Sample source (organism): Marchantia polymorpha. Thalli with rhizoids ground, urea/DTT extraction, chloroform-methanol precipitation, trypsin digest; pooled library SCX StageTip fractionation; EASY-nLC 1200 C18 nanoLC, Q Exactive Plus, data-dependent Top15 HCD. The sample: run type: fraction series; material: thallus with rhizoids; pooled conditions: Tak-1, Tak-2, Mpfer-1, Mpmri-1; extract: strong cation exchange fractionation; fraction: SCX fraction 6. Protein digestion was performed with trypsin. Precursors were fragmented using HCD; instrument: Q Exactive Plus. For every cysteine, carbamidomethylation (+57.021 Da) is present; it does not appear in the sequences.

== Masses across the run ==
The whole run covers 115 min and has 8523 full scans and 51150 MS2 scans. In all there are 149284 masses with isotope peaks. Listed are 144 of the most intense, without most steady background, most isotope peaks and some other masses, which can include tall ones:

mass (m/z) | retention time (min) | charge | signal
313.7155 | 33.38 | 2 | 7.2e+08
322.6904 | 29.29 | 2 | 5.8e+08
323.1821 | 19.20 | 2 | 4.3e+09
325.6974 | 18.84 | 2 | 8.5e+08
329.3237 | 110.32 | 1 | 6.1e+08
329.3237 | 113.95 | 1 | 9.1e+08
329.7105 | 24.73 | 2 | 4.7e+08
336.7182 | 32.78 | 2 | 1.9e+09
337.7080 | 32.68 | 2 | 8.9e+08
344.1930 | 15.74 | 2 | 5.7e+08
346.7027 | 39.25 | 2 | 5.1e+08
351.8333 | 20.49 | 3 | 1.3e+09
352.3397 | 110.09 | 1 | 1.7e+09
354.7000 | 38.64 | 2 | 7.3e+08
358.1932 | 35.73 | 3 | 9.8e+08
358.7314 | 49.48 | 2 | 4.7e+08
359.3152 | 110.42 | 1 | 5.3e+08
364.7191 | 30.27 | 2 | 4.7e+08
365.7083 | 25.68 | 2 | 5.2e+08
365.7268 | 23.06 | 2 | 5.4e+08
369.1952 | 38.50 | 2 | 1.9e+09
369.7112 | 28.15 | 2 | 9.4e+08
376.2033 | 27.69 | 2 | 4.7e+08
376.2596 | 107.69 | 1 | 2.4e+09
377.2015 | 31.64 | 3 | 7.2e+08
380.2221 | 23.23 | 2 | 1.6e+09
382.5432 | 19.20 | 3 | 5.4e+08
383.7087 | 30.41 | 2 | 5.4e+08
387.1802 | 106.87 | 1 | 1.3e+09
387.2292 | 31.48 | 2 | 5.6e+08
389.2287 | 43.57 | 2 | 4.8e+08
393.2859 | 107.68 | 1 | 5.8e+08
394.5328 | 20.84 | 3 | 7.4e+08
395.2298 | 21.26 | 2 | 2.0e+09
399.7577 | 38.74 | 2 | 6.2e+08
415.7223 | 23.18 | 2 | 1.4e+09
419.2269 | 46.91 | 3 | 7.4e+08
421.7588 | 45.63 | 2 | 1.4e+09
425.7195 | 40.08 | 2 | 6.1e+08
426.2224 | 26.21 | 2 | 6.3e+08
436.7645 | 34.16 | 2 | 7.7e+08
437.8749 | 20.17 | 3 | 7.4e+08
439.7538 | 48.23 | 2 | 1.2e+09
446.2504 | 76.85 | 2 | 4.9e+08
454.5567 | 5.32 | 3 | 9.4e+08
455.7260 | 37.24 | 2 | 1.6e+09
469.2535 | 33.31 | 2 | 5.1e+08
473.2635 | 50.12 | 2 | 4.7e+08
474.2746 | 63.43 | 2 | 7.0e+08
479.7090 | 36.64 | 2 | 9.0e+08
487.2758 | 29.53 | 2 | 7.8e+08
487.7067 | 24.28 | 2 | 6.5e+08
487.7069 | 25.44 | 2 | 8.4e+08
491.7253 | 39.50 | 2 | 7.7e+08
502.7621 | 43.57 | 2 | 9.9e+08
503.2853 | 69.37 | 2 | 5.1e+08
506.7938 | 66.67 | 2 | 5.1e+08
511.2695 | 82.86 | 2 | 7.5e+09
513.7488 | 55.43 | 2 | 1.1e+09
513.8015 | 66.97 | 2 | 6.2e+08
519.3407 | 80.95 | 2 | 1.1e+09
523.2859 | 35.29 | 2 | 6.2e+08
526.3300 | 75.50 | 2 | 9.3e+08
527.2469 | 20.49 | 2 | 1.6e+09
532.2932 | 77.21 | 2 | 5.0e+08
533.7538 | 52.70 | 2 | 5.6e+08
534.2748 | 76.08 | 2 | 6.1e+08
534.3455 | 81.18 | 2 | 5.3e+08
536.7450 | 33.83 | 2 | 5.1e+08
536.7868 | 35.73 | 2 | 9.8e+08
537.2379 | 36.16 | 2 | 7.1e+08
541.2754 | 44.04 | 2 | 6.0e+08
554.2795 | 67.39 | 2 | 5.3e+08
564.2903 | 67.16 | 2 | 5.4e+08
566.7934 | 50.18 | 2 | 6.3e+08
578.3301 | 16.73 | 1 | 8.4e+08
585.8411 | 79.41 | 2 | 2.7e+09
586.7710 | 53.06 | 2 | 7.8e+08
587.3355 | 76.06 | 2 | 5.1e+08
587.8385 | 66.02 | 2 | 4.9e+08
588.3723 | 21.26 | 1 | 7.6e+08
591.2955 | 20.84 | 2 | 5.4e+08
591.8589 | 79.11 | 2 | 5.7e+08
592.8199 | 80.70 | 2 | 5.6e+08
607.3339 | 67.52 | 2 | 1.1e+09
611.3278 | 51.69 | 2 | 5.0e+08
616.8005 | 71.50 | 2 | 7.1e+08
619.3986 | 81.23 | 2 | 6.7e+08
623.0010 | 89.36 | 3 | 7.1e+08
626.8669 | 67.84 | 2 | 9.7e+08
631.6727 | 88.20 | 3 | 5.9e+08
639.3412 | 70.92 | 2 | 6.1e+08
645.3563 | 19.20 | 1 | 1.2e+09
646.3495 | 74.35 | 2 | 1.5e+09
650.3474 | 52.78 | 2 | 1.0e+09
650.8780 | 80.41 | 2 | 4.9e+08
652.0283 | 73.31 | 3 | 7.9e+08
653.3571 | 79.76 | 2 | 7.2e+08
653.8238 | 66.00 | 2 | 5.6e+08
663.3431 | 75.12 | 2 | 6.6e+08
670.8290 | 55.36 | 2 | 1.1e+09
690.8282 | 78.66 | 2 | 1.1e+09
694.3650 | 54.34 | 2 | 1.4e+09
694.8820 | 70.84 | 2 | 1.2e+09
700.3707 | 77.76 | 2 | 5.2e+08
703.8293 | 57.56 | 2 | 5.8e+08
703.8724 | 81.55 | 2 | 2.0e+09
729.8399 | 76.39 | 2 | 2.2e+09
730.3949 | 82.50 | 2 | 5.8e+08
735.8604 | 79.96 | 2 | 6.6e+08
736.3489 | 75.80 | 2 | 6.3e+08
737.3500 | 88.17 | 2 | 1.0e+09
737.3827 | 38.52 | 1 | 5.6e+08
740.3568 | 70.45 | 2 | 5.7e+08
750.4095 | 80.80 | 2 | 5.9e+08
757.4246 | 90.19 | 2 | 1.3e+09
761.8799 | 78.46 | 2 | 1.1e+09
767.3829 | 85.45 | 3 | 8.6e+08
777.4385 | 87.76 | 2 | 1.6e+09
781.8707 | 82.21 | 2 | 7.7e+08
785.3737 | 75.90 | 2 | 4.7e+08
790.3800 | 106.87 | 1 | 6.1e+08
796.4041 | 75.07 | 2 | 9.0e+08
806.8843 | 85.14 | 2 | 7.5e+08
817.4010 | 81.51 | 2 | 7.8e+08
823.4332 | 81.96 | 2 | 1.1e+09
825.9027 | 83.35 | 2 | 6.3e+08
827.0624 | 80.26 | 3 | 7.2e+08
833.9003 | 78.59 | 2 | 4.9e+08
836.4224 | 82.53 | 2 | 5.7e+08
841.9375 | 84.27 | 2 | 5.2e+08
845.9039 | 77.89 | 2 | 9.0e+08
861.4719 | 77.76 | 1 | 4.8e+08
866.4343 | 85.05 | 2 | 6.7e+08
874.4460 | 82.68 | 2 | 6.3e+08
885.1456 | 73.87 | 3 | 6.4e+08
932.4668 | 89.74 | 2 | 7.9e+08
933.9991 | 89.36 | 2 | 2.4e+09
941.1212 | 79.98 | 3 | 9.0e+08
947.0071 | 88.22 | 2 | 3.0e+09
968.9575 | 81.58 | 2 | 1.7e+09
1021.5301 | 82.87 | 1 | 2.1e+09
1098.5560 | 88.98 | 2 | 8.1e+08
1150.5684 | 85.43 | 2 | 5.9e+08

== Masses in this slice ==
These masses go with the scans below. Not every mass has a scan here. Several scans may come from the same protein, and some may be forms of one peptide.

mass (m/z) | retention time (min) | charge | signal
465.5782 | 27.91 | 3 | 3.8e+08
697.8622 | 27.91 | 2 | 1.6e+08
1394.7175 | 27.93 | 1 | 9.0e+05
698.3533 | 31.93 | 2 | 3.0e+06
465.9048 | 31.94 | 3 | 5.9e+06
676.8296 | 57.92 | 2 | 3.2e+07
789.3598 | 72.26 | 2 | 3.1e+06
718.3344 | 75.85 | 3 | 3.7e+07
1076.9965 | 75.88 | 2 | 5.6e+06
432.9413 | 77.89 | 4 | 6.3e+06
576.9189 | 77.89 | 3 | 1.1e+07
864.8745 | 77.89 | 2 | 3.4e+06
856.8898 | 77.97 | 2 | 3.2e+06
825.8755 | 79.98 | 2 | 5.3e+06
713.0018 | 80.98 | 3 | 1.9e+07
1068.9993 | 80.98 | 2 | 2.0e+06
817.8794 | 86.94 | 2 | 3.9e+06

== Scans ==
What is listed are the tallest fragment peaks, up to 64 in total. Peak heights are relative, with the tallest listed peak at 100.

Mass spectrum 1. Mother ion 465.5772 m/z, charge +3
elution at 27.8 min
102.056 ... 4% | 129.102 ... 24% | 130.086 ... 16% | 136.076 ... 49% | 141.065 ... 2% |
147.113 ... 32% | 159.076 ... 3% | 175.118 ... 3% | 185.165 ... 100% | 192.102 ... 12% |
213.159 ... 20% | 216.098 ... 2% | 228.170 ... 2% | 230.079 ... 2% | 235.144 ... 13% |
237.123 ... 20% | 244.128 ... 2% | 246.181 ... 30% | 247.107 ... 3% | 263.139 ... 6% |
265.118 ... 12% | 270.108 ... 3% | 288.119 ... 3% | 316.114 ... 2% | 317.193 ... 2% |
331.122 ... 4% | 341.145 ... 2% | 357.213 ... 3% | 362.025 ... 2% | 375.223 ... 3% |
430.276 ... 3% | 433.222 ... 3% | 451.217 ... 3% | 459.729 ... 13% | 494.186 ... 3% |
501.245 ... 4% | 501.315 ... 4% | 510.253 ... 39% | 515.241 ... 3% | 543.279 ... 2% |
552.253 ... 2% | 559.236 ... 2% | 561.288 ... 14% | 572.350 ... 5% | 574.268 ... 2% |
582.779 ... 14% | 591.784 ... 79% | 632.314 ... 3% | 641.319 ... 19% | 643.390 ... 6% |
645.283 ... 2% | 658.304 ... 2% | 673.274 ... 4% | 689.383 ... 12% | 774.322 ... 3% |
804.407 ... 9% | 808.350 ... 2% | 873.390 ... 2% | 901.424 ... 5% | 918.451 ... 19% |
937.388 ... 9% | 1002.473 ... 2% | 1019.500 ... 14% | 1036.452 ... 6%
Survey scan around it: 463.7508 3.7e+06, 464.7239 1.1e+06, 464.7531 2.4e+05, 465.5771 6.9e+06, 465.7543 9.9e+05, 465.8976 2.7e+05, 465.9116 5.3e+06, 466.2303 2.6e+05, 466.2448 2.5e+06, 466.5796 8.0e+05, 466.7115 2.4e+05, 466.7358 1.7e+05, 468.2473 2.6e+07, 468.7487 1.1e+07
Peak annotations:
102.056  imm(E)
129.102  y1-H2O
130.086  y1-NH3
136.076  imm(Y)
147.113  y1
185.165  a2
213.159  b2
216.098  internal-TN
228.170  y2-H2O
235.144  internal-VY-CO
237.123  internal-YT-CO
244.128  internal-DK
246.181  y2
247.107  internal-YT-H2O
263.139  internal-VY
265.118  internal-YT
316.114  internal-GEE
331.122  internal-TND
357.213  y3-H2O
375.223  y3
451.217  y8-NH3^2
459.729  y8^2
494.186  internal-YTND
501.245  y9-H2O^2
510.253  y9^2
543.279  y5-H2O
561.288  y5
582.779  y10-H2O^2
591.784  y10^2
632.314  y11-H2O^2
641.319  y11^2
689.383  y6
804.407  y7
901.424  y8-NH3
918.451  y8
1019.500  y9
Assignment: LVYTNDKGEEVK
Assignment confidence: secure, 99%

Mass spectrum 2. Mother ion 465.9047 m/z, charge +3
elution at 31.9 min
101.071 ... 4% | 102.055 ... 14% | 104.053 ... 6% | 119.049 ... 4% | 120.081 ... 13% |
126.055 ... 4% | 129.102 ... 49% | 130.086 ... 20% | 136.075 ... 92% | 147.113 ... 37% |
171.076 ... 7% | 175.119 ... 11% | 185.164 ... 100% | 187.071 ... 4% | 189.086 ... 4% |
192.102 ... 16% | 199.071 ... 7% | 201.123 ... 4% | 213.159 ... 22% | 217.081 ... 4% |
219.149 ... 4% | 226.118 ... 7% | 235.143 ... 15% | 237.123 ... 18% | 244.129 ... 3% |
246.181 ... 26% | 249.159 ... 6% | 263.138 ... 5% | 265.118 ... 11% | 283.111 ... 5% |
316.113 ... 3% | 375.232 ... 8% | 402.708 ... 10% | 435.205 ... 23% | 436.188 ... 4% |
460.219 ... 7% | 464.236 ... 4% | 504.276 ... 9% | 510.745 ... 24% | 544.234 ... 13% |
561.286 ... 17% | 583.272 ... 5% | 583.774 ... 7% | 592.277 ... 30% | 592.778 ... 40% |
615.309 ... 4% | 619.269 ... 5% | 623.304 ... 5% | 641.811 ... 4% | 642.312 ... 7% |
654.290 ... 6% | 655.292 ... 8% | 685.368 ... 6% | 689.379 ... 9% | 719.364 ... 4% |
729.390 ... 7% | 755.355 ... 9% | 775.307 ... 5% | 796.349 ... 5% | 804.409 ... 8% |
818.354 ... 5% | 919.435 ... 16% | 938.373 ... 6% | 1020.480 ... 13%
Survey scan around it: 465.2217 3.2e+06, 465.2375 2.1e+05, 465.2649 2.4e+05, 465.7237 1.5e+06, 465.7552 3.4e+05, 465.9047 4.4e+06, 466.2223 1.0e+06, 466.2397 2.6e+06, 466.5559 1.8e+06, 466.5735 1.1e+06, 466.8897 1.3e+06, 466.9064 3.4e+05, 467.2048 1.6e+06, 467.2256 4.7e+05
Compared with scan 1, the neutral mass is about 0.98 Da heavier. Recurring here: that scan's b2, y1, y2, y5, y6 and y7. Moved by the same mass, divided by the ion's charge: that scan's y8 to 919.435, y8^2 to 460.219, y9 to 1020.480, y9^2 to 510.745, y10^2 to 592.277.
Peak annotations:
102.055  imm(E)
129.102  y1-H2O
130.086  y1-NH3
136.075  imm(Y)
147.113  y1
185.164  a2
187.071  internal-GE
189.086  internal-TN[Deamidated]-CO
199.071  internal-TN[Deamidated]-H2O
213.159  b2
217.081  internal-TN[Deamidated]
235.143  internal-VY-CO
237.123  internal-YT-CO
244.129  internal-DK
246.181  y2
263.138  internal-VY
265.118  internal-YT
316.113  internal-GEE
402.708  y7^2
460.219  y8^2
510.745  y9^2
561.286  y5
583.272  y10-H2O^2
583.774  y10-H2O^2 M+1
592.277  y10^2
592.778  y10^2 M+1
641.811  y11^2
689.379  y6
804.409  y7
919.435  y8
1020.480  y9
Assignment: LVYTN[Deamidated]DKGEEVK
Assignment confidence: secure, 99%

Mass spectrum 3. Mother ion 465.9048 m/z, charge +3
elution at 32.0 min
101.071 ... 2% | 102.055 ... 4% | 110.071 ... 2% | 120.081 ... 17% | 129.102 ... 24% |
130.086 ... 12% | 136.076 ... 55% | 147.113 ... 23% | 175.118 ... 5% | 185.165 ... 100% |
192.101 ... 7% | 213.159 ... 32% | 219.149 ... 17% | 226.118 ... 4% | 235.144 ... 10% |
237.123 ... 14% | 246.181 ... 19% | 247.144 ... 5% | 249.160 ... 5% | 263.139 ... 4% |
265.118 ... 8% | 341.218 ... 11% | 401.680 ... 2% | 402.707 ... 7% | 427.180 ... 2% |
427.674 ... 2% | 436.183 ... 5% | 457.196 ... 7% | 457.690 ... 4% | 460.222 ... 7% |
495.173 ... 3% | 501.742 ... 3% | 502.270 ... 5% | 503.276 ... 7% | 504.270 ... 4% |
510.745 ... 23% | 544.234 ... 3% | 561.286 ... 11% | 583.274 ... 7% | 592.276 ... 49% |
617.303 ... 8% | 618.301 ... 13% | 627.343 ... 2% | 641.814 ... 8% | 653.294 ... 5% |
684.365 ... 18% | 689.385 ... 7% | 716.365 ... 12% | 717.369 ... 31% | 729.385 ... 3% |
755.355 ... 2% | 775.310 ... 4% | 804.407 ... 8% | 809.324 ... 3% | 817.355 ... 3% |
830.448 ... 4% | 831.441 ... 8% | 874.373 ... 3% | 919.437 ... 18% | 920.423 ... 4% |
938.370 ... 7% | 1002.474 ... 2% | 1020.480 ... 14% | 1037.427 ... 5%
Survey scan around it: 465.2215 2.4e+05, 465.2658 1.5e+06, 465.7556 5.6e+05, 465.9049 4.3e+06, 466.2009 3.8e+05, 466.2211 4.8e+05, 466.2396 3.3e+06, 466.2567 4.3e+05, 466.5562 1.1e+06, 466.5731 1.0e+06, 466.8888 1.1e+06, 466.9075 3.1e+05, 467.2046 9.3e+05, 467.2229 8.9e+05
Same precursor as scan 2 and at about the same time. Recurring here: that scan's y7, y7^2, y8, y8^2, y9, y9^2, y10^2 and y11^2.
Peak annotations:
102.055  imm(E)
129.102  y1-H2O
130.086  y1-NH3
136.076  imm(Y)
147.113  y1
185.165  a2
213.159  b2
235.144  internal-VY-CO
237.123  internal-YT-CO
246.181  y2
263.139  internal-VY
265.118  internal-YT
402.707  y7^2
460.222  y8^2
495.173  internal-YTN[Deamidated]D
501.742  y9-H2O^2
504.270  y4
510.745  y9^2
561.286  y5
583.274  y10-H2O^2
592.276  y10^2
641.814  y11^2
689.385  y6
804.407  y7
919.437  y8
1002.474  y9-H2O
1020.480  y9
Assignment: LVYTN[Deamidated]DKGEEVK
Assignment confidence: secure, 99%

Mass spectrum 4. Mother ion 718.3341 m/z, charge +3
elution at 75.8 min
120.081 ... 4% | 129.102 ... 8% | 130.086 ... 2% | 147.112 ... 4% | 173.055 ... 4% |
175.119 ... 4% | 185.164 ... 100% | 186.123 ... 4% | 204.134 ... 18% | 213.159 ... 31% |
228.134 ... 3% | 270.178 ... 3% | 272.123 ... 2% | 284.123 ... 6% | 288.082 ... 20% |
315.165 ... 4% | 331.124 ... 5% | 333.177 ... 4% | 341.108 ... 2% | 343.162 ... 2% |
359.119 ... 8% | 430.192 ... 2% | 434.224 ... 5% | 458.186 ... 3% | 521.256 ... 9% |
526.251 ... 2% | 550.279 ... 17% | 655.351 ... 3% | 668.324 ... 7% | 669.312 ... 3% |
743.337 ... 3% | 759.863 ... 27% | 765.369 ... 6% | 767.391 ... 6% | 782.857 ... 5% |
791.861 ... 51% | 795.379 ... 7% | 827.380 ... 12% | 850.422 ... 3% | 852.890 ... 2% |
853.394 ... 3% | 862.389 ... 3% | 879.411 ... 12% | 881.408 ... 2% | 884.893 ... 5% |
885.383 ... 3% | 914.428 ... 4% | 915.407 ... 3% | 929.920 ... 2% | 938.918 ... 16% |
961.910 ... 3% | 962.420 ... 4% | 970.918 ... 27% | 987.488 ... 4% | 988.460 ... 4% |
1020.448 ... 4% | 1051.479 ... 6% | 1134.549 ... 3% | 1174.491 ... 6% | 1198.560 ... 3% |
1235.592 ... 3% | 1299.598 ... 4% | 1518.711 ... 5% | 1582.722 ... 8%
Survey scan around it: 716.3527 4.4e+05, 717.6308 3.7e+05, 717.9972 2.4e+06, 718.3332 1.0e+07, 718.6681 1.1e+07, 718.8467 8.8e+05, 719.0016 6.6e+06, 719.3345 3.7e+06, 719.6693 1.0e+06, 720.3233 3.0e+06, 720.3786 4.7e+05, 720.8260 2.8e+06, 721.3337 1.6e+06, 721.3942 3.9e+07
Peak annotations:
120.081  imm(F)
129.102  y1-H2O
130.086  y1-NH3
147.112  y1
173.055  internal-GD
185.164  a2
186.123  y2-H2O
204.134  y2
213.159  b2
270.178  b3
272.123  internal-VGD
284.123  internal-DAP
288.082  internal-GDD
315.165  y3-H2O
333.177  y3
359.119  internal-GDDA
434.224  y4
521.256  y5
526.251  y9^2
668.324  b7
743.337  b14^2
759.863  y14-CH4SO^2
767.391  y7
782.857  y14-H2O^2
791.861  y14^2
795.379  y15-CH4SO^2
827.380  y15^2
852.890  y16-CH4SO^2
853.394  y16-CH4SO^2 M+1
884.893  y16^2
914.428  y8
938.918  y18-CH4SO^2
961.910  y18-H2O^2
970.918  y18^2
987.488  y9-CH4SO
1020.448  y19^2
1051.479  y9
1134.549  y10-CH4SO
1198.560  y10
1299.598  y11
1518.711  y14-CH4SO
1582.722  y14
Assignment: IVGDDAPGETFHM[Oxidation]VFSTEGK
Assignment confidence: secure, 99%

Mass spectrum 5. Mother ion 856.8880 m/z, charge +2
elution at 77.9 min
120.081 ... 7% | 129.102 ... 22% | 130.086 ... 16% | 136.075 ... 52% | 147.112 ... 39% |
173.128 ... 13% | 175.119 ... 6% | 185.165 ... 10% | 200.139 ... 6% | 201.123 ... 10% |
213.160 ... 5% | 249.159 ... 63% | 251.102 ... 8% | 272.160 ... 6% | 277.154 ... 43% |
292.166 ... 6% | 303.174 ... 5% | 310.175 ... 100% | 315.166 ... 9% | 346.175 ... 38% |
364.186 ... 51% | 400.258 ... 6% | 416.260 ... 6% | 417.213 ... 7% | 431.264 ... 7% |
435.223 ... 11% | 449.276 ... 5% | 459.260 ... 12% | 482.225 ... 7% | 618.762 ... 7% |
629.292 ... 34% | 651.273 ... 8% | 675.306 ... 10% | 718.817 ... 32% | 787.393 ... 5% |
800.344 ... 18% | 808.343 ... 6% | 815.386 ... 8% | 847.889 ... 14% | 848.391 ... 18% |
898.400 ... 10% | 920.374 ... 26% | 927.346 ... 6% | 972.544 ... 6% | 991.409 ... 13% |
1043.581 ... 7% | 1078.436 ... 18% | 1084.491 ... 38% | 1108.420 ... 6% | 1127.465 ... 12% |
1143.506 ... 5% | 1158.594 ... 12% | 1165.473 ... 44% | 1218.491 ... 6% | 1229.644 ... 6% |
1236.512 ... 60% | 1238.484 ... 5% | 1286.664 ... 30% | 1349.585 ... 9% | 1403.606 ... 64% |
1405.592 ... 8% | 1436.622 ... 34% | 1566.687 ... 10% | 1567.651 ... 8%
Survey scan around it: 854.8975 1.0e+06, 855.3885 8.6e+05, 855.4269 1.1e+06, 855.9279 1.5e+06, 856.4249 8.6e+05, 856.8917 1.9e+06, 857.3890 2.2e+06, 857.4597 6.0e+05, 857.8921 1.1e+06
Peak annotations:
120.081  imm(F)
129.102  y1-H2O
130.086  y1-NH3
136.075  imm(Y)
147.112  y1
173.128  internal-SI-CO
201.123  internal-SI
249.159  a2
251.102  internal-YS
272.160  internal-SIA
277.154  b2
292.166  y2-H2O
310.175  y2
346.175  b3-H2O
364.186  b3
435.223  internal-YSIA
459.260  b4-H2O
482.225  y4
618.762  y12^2
629.292  y5
675.306  y13^2
718.817  y14^2
800.344  y15^2
847.889  prec-H2O^2
848.391  prec-H2O^2 M+1
920.374  y8
991.409  y9
1078.436  y10
1084.491  b11
1165.473  y11
1218.491  y12-H2O
1236.512  y12
1349.585  y13
1403.606  b14
1436.622  y14
Assignment: LYSIASSAPGDFGDYK with a sodium ion in place of a proton (+21.982 Da); the site is not settled
Assignment confidence: probable, 90%

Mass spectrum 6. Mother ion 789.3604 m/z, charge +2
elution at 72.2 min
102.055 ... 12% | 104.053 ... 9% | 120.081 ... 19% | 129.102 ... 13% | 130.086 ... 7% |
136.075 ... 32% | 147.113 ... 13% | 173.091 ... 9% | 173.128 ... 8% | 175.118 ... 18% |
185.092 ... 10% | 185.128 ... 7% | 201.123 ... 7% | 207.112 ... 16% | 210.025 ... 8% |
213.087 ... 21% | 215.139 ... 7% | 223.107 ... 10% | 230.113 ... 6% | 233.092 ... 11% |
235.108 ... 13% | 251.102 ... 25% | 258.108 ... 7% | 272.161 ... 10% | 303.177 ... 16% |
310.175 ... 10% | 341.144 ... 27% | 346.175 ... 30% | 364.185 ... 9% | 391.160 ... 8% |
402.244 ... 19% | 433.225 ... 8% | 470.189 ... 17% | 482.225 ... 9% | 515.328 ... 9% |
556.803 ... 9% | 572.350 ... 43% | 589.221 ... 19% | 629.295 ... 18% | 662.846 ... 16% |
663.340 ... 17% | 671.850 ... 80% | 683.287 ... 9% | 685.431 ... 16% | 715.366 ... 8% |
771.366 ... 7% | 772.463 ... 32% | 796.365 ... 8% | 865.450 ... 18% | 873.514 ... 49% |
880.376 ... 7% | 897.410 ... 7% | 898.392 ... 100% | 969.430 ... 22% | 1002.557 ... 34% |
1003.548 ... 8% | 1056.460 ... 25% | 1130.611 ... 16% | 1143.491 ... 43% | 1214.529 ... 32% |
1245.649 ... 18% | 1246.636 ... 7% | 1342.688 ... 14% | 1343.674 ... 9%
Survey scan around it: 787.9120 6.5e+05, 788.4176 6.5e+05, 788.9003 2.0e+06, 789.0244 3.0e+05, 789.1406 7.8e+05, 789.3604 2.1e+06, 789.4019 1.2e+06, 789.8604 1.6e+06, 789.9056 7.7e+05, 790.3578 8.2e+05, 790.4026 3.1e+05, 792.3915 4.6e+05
Against scan 5, the neutral mass is about 135.06 Da lighter. The peaks in common include that scan's y1, y2, y4 and y5. Shifted by that mass: scan 5's y13 to 1214.529 (y12 here).
Peak annotations:
120.081  imm(F)
129.102  y1-H2O
130.086  y1-NH3
136.075  imm(Y)
147.113  y1
223.107  a2
233.092  b2-H2O
251.102  b2
272.161  internal-SIA
310.175  y2
341.144  internal-APGD
346.175  b3-H2O
364.185  b3
482.225  y4
589.221  internal-PGDFGD
629.295  y5
880.376  y8-H2O
898.392  y8
969.430  y9
1056.460  y10
1143.491  y11
1214.529  y12
Assignment: YSIASSAPGDFGDYK
Assignment confidence: secure, 99%

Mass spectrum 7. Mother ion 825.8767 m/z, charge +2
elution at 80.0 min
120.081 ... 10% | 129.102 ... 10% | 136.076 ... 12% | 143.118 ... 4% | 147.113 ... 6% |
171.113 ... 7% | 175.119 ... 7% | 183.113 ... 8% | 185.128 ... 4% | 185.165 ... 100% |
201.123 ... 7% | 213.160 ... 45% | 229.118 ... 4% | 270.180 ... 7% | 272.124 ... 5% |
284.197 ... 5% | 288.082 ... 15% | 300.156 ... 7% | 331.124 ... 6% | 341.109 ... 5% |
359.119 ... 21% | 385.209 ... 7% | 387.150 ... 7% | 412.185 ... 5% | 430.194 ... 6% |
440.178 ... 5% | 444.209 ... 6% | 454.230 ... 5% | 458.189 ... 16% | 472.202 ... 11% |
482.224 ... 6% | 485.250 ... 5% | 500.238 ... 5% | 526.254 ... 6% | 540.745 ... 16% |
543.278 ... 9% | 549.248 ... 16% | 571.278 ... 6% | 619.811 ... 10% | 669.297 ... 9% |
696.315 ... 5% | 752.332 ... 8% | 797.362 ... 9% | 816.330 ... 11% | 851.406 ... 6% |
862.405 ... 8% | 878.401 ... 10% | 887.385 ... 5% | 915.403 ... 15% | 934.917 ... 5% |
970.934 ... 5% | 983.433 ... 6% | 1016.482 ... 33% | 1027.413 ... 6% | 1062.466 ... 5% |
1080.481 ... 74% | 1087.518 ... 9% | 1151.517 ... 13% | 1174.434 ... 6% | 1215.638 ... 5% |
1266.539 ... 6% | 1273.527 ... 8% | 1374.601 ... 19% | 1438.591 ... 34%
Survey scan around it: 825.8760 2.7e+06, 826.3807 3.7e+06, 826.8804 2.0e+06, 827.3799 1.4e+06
Relative to scan 4, the neutral mass is about 502.24 Da lighter. The peaks in common include that scan's b2 and b3. Moved by the same mass: that scan's y8 to 412.185 (y3 here), y9 to 549.248 (y4 here), y10 to 696.315 (y5 here), y11 to 797.362 (y6 here), y14 to 1080.481 (y9 here).
Peak annotations:
120.081  imm(F)
185.165  a2
213.160  b2
270.180  b3
272.124  internal-VGD
288.082  internal-GDD
359.119  internal-GDDA
385.209  b4
387.150  internal-VGDD
412.185  y3
482.224  b5-H2O
485.250  y4-CH4SO
500.238  b5
540.745  y9^2
543.278  a6
549.248  y4
571.278  b6
669.297  internal-PGETFH
696.315  y5
797.362  y6
862.405  y7-CH4SO
983.433  y8
1016.482  y9-CH4SO
1062.466  y9-H2O
1080.481  y9
1087.518  y10-CH4SO
1151.517  y10
1266.539  y11
1374.601  y13-CH4SO
1438.591  y13
Assignment: IVGDDAPGETFHM[Oxidation]VF
Assignment confidence: probable, 95%

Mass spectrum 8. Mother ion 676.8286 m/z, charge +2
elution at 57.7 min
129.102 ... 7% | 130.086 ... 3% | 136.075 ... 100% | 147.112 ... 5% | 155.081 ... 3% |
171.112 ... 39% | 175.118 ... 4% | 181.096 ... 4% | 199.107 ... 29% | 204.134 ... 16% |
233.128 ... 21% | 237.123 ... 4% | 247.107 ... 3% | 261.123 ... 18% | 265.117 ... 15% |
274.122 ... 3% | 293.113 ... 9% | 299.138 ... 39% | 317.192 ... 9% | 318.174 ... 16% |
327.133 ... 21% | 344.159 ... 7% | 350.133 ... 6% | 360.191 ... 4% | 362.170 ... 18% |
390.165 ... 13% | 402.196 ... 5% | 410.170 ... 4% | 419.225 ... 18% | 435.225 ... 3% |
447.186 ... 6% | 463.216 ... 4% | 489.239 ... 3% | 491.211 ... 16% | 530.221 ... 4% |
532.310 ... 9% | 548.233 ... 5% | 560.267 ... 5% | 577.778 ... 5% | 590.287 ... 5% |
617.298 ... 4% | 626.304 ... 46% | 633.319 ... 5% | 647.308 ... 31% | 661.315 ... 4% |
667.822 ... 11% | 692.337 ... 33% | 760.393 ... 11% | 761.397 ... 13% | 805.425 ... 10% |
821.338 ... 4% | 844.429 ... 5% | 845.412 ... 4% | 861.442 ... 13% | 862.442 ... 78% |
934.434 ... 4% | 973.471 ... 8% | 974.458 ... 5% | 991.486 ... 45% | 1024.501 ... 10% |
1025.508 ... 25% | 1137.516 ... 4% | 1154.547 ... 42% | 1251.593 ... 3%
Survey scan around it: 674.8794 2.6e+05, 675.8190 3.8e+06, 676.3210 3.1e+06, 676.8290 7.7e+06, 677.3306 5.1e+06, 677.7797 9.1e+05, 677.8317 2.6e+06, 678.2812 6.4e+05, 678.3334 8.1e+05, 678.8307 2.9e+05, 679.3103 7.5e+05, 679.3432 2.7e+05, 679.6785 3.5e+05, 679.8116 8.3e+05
Peak annotations:
129.102  y1-H2O
130.086  y1-NH3
136.075  imm(Y)
147.112  y1
171.112  a2
181.096  b2-H2O
199.107  b2
204.134  y2
233.128  internal-PY-CO
261.123  internal-PY
265.117  internal-YE-CO
274.122  internal-IC
293.113  internal-YE
318.174  y3
344.159  b3-H2O
350.133  internal-YEG
362.170  b3
390.165  internal-PYE
402.196  y4-NH3
419.225  y4
447.186  internal-PYEG
463.216  a4
491.211  b4
530.221  b5-H2O
532.310  y5
548.233  b5
560.267  internal-PYEGI
577.778  y10^2
617.298  y11-H2O^2
626.304  y11^2
633.319  a6
661.315  b6
667.822  prec-H2O^2
692.337  y6
805.425  y7
844.429  y8-H2O
845.412  y8-NH3
862.442  y8
934.434  b8
973.471  y9-H2O
974.458  y9-NH3
991.486  y9
1137.516  y10-NH3
1154.547  y10
1251.593  y11
Assignment: TPYEGICLTNGK
Assignment confidence: secure, 99%

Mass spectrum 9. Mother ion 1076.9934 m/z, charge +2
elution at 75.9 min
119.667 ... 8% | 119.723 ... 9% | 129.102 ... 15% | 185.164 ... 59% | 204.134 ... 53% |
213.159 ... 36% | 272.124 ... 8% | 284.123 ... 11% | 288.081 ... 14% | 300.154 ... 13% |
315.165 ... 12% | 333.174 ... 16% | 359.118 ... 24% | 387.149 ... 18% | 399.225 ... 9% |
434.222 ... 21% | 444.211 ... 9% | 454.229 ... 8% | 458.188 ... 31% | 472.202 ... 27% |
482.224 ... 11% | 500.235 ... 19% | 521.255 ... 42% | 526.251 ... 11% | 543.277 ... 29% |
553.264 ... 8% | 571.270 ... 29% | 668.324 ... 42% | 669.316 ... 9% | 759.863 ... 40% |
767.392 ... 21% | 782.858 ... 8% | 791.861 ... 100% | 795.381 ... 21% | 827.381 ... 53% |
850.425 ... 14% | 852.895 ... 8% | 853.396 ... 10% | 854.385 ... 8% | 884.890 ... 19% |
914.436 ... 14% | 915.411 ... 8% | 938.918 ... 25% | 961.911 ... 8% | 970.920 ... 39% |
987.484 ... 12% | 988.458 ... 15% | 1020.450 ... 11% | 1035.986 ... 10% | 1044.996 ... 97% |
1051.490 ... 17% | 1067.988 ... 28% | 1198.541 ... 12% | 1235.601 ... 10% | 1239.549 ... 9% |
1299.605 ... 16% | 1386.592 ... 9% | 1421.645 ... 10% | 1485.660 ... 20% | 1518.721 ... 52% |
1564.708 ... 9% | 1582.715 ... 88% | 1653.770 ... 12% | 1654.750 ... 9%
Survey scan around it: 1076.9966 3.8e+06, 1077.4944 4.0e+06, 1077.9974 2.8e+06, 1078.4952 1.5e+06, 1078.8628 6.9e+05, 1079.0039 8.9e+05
The same neutral mass as scan 4, in a different charge state and at about the same time. The peaks in common include that scan's y10, y11, y14, y14^2, y15^2, y16^2, y18^2 and y19^2.
Peak annotations:
129.102  y1-H2O
185.164  a2
204.134  y2
213.159  b2
272.124  internal-VGD
284.123  internal-DAP
288.081  internal-GDD
315.165  y3-H2O
333.174  y3
359.118  internal-GDDA
387.149  internal-VGDD
434.222  y4
482.224  b5-H2O
500.235  b5
521.255  y5
543.277  a6
553.264  b6-H2O
571.270  b6
668.324  b7
759.863  y14-CH4SO^2
767.392  y7
782.858  y14-H2O^2
791.861  y14^2
795.381  y15-CH4SO^2
827.381  y15^2
850.425  y8-CH4SO
852.895  y16-CH4SO^2
853.396  y16-CH4SO^2 M+1
854.385  b9
884.890  y16^2
914.436  y8
938.918  y18-CH4SO^2
961.911  y18-H2O^2
970.920  y18^2
987.484  y9-CH4SO
988.458  y19-CH4SO^2
1020.450  y19^2
1044.996  prec-CH4SO^2
1051.490  y9
1067.988  prec-H2O^2
1198.541  y10
1235.601  y11-CH4SO
1239.549  b12
1299.605  y11
1386.592  b13
1485.660  b14
1518.721  y14-CH4SO
1564.708  y14-H2O
1582.715  y14
1653.770  y15
Assignment: IVGDDAPGETFHM[Oxidation]VFSTEGK
Assignment confidence: secure, 99%

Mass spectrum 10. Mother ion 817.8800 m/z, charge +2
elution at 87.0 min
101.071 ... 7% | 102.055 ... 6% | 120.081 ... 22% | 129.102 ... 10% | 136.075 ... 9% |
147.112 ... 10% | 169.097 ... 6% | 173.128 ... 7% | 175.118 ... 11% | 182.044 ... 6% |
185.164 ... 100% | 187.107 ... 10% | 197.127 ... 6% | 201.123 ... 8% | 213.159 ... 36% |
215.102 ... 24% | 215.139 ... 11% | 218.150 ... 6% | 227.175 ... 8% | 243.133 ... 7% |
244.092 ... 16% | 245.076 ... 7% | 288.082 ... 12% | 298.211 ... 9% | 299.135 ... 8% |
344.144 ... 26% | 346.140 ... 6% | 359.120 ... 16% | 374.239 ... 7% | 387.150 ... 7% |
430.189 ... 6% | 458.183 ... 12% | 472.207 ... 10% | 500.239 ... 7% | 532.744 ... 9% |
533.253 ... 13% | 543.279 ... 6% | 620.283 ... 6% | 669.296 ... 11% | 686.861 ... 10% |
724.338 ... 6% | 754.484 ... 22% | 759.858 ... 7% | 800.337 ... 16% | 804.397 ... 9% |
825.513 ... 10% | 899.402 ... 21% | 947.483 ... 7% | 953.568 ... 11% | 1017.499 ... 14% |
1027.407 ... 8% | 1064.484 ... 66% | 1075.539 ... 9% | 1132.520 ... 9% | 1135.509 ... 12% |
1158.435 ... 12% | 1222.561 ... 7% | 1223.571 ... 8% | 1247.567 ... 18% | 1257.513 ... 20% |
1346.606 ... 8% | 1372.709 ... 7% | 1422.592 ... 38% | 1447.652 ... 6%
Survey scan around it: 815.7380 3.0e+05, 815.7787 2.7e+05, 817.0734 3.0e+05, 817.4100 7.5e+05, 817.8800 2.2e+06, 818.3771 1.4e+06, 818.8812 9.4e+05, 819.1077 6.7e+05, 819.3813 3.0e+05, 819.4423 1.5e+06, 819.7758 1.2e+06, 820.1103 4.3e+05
Compared with scan 7, this peptide measures about 15.99 Da lighter. Shared peaks include scan 7's b2 and b5. Shifted by that mass, divided by the ion's charge: scan 7's y4 to 533.253, y9 to 1064.484, y9^2 to 532.744, y10 to 1135.509, y13 to 1422.592.
Peak annotations:
102.055  imm(E)
120.081  imm(F)
185.164  a2
213.159  b2
288.082  internal-GDD
359.120  internal-GDDA
387.150  internal-VGDD
500.239  b5
532.744  y9^2
533.253  y4
620.283  b12^2
669.296  internal-PGETFH
1064.484  y9
1135.509  y10
1422.592  y13
Assignment: IVGDDAPGETFHMVF
Assignment confidence: favoured, 80%

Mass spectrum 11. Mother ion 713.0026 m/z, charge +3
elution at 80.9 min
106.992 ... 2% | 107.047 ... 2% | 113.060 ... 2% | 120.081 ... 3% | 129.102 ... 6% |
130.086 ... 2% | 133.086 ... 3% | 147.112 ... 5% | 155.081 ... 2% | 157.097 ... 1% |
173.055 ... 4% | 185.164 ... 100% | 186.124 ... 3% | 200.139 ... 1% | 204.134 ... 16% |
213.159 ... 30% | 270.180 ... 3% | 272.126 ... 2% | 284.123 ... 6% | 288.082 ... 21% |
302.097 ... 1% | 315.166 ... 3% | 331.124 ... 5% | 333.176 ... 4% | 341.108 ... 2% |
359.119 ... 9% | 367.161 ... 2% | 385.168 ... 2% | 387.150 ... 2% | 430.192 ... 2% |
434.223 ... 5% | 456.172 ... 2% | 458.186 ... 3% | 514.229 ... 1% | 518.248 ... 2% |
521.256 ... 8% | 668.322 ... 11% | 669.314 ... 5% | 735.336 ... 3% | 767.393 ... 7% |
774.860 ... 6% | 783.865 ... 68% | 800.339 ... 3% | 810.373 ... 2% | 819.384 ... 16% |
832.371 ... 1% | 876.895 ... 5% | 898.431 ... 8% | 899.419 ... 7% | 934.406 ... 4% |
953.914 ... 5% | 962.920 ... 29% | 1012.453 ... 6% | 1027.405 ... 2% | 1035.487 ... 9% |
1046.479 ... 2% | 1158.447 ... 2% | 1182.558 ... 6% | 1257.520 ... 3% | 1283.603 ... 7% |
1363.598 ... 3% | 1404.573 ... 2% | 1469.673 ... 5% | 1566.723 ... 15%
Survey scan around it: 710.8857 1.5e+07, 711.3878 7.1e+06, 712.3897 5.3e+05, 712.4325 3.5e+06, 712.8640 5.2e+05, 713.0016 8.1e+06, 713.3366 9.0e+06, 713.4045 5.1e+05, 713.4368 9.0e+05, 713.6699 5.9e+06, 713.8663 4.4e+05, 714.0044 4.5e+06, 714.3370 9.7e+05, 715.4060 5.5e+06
Against scan 9, this peptide measures about 15.99 Da lighter. The peaks in common include scan 9's b2, b7, y2, y3, y4, y5 and y7. Shifted by that mass: that scan's b14 to 1469.673, y8 to 898.431, y9 to 1035.487, y10 to 1182.558, y11 to 1283.603.
Peak annotations:
120.081  imm(F)
129.102  y1-H2O
130.086  y1-NH3
147.112  y1
155.081  internal-PG
157.097  internal-VG
173.055  internal-GD
185.164  a2
186.124  y2-H2O
204.134  y2
213.159  b2
270.180  b3
272.126  internal-VGD
284.123  internal-DAP
288.082  internal-GDD
302.097  internal-DDA
315.166  y3-H2O
333.176  y3
359.119  internal-GDDA
385.168  internal-PGET
387.150  internal-VGDD
434.223  y4
518.248  y9^2
521.256  y5
668.322  b7
735.336  b14^2
767.393  y7
774.860  y14-H2O^2
783.865  y14^2
810.373  y15-H2O^2
819.384  y15^2
876.895  y16^2
898.431  y8
934.406  y17^2
953.914  y18-H2O^2
962.920  y18^2
1012.453  y19^2
1035.487  y9
1182.558  y10
1283.603  y11
1469.673  b14
1566.723  y14
Assignment: IVGDDAPGETFHMVFSTEGK
Assignment confidence: secure, 99%

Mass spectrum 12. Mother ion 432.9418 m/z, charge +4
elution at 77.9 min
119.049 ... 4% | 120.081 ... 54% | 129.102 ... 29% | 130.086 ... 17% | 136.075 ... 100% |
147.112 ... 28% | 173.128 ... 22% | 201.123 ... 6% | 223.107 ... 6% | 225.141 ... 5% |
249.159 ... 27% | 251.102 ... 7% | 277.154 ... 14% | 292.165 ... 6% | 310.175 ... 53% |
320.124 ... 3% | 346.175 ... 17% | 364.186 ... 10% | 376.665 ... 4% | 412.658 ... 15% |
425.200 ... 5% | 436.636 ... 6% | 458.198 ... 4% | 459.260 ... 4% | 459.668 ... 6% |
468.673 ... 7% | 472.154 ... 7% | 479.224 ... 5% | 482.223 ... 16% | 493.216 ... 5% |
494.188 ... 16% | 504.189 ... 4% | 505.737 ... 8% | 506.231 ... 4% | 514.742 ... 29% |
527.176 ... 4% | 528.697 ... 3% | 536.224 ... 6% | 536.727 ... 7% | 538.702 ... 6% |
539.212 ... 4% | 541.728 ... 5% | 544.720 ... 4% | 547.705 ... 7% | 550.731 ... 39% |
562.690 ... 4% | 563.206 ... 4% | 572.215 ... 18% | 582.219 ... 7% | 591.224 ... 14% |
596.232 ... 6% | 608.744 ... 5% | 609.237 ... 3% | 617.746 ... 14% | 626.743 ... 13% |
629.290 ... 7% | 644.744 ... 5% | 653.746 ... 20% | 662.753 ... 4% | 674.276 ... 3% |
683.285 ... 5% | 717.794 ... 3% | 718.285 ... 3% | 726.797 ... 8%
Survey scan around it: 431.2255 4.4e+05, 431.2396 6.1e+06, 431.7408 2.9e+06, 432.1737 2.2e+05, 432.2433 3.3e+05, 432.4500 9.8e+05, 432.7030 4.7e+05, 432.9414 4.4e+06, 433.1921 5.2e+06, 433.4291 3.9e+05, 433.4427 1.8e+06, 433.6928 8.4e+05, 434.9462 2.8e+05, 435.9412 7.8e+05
Relative to scan 5, the neutral mass is about 15.98 Da heavier. The peaks in common include that scan's b2, b3, y1, y2, y4 and y5. Moved by the same mass, divided by the ion's charge: scan 5's y12^2 to 626.743, y13^2 to 683.285, y14^2 to 726.797.
Peak annotations:
120.081  imm(F)
129.102  y1-H2O
130.086  y1-NH3
136.075  imm(Y)
147.112  y1
173.128  internal-SI-CO
201.123  internal-SI
223.107  internal-YS-CO
249.159  a2
251.102  internal-YS
277.154  b2
292.165  y2-H2O
310.175  y2
320.124  internal-FGD
346.175  b3-H2O
364.186  b3
425.200  y3
459.260  b4-H2O
459.668  y8-H2O^2
468.673  y8^2
482.223  y4
504.189  y9^2
538.702  y10-H2O^2
547.705  y10^2
582.219  y11-H2O^2
591.224  y11^2
626.743  y12^2
629.290  y5
674.276  y13-H2O^2
683.285  y13^2
717.794  y14-H2O^2
718.285  y14-NH3^2
726.797  y14^2
Assignment: LYSIASSAPGDFGDYK plus a calcium ion in place of two protons (+37.947 Da), site not determined
Assignment confidence: probable, 90%

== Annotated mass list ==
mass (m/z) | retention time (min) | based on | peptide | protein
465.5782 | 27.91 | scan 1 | LVYTNDKGEEVK | Ferredoxin--NADP reductase, chloroplastic (A0A176WBD1)
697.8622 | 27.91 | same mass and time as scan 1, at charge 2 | LVYTNDKGEEVK | Ferredoxin--NADP reductase, chloroplastic (A0A176WBD1)
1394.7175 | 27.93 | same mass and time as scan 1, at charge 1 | LVYTNDKGEEVK | Ferredoxin--NADP reductase, chloroplastic (A0A176WBD1)
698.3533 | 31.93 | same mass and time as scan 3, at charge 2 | LVYTN[Deamidated]DKGEEVK | Ferredoxin--NADP reductase, chloroplastic (A0A176WBD1)
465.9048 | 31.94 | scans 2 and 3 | LVYTN[Deamidated]DKGEEVK | Ferredoxin--NADP reductase, chloroplastic (A0A176WBD1)
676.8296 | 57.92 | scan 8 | TPYEGICLTNGK | Ferredoxin--NADP reductase, chloroplastic (A0A176WBD1)
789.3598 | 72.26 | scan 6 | YSIASSAPGDFGDYK | Ferredoxin--NADP reductase, chloroplastic (A0A176WBD1)
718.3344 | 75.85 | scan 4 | IVGDDAPGETFHM[Oxidation]VFSTEGK | Ferredoxin--NADP reductase, chloroplastic (A0A176WBD1)
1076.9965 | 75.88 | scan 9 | IVGDDAPGETFHM[Oxidation]VFSTEGK | Ferredoxin--NADP reductase, chloroplastic (A0A176WBD1)
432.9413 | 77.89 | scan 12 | LYSIASSAPGDFGDYK, carrying a calcium ion in place of two protons (+37.947 Da) at an undetermined site | Ferredoxin--NADP reductase, chloroplastic (A0A176WBD1)
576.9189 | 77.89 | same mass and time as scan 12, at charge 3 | LYSIASSAPGDFGDYK + a calcium ion in place of two protons (+37.947 Da) (site open) | Ferredoxin--NADP reductase, chloroplastic (A0A176WBD1)
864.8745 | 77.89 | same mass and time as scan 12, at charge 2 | LYSIASSAPGDFGDYK with a calcium ion in place of two protons (+37.947 Da); the site is not settled | Ferredoxin--NADP reductase, chloroplastic (A0A176WBD1)
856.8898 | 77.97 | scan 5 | LYSIASSAPGDFGDYK + a sodium ion in place of a proton (+21.982 Da) (site open) | Ferredoxin--NADP reductase, chloroplastic (A0A176WBD1)
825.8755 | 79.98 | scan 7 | IVGDDAPGETFHM[Oxidation]VF | Ferredoxin--NADP reductase, chloroplastic (A0A176WBD1)
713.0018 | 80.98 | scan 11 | IVGDDAPGETFHMVFSTEGK | Ferredoxin--NADP reductase, chloroplastic (A0A176WBD1)
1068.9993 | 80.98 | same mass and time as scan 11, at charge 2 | IVGDDAPGETFHMVFSTEGK | Ferredoxin--NADP reductase, chloroplastic (A0A176WBD1)
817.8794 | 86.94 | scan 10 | IVGDDAPGETFHMVF (uncertain) | Ferredoxin--NADP reductase, chloroplastic (A0A176WBD1), if the peptide is right

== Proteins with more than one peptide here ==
- Scans 1, 2, 3, 4, 5, 6, 7, 8, 9, 11 and 12: 6 peptides of Ferredoxin--NADP reductase, chloroplastic (AXG93_3612s1120, A0A176WBD1). These scans cover residues 95-126, 153-168 and 177-188 of its 373 residues. Scan 10 may belong here too.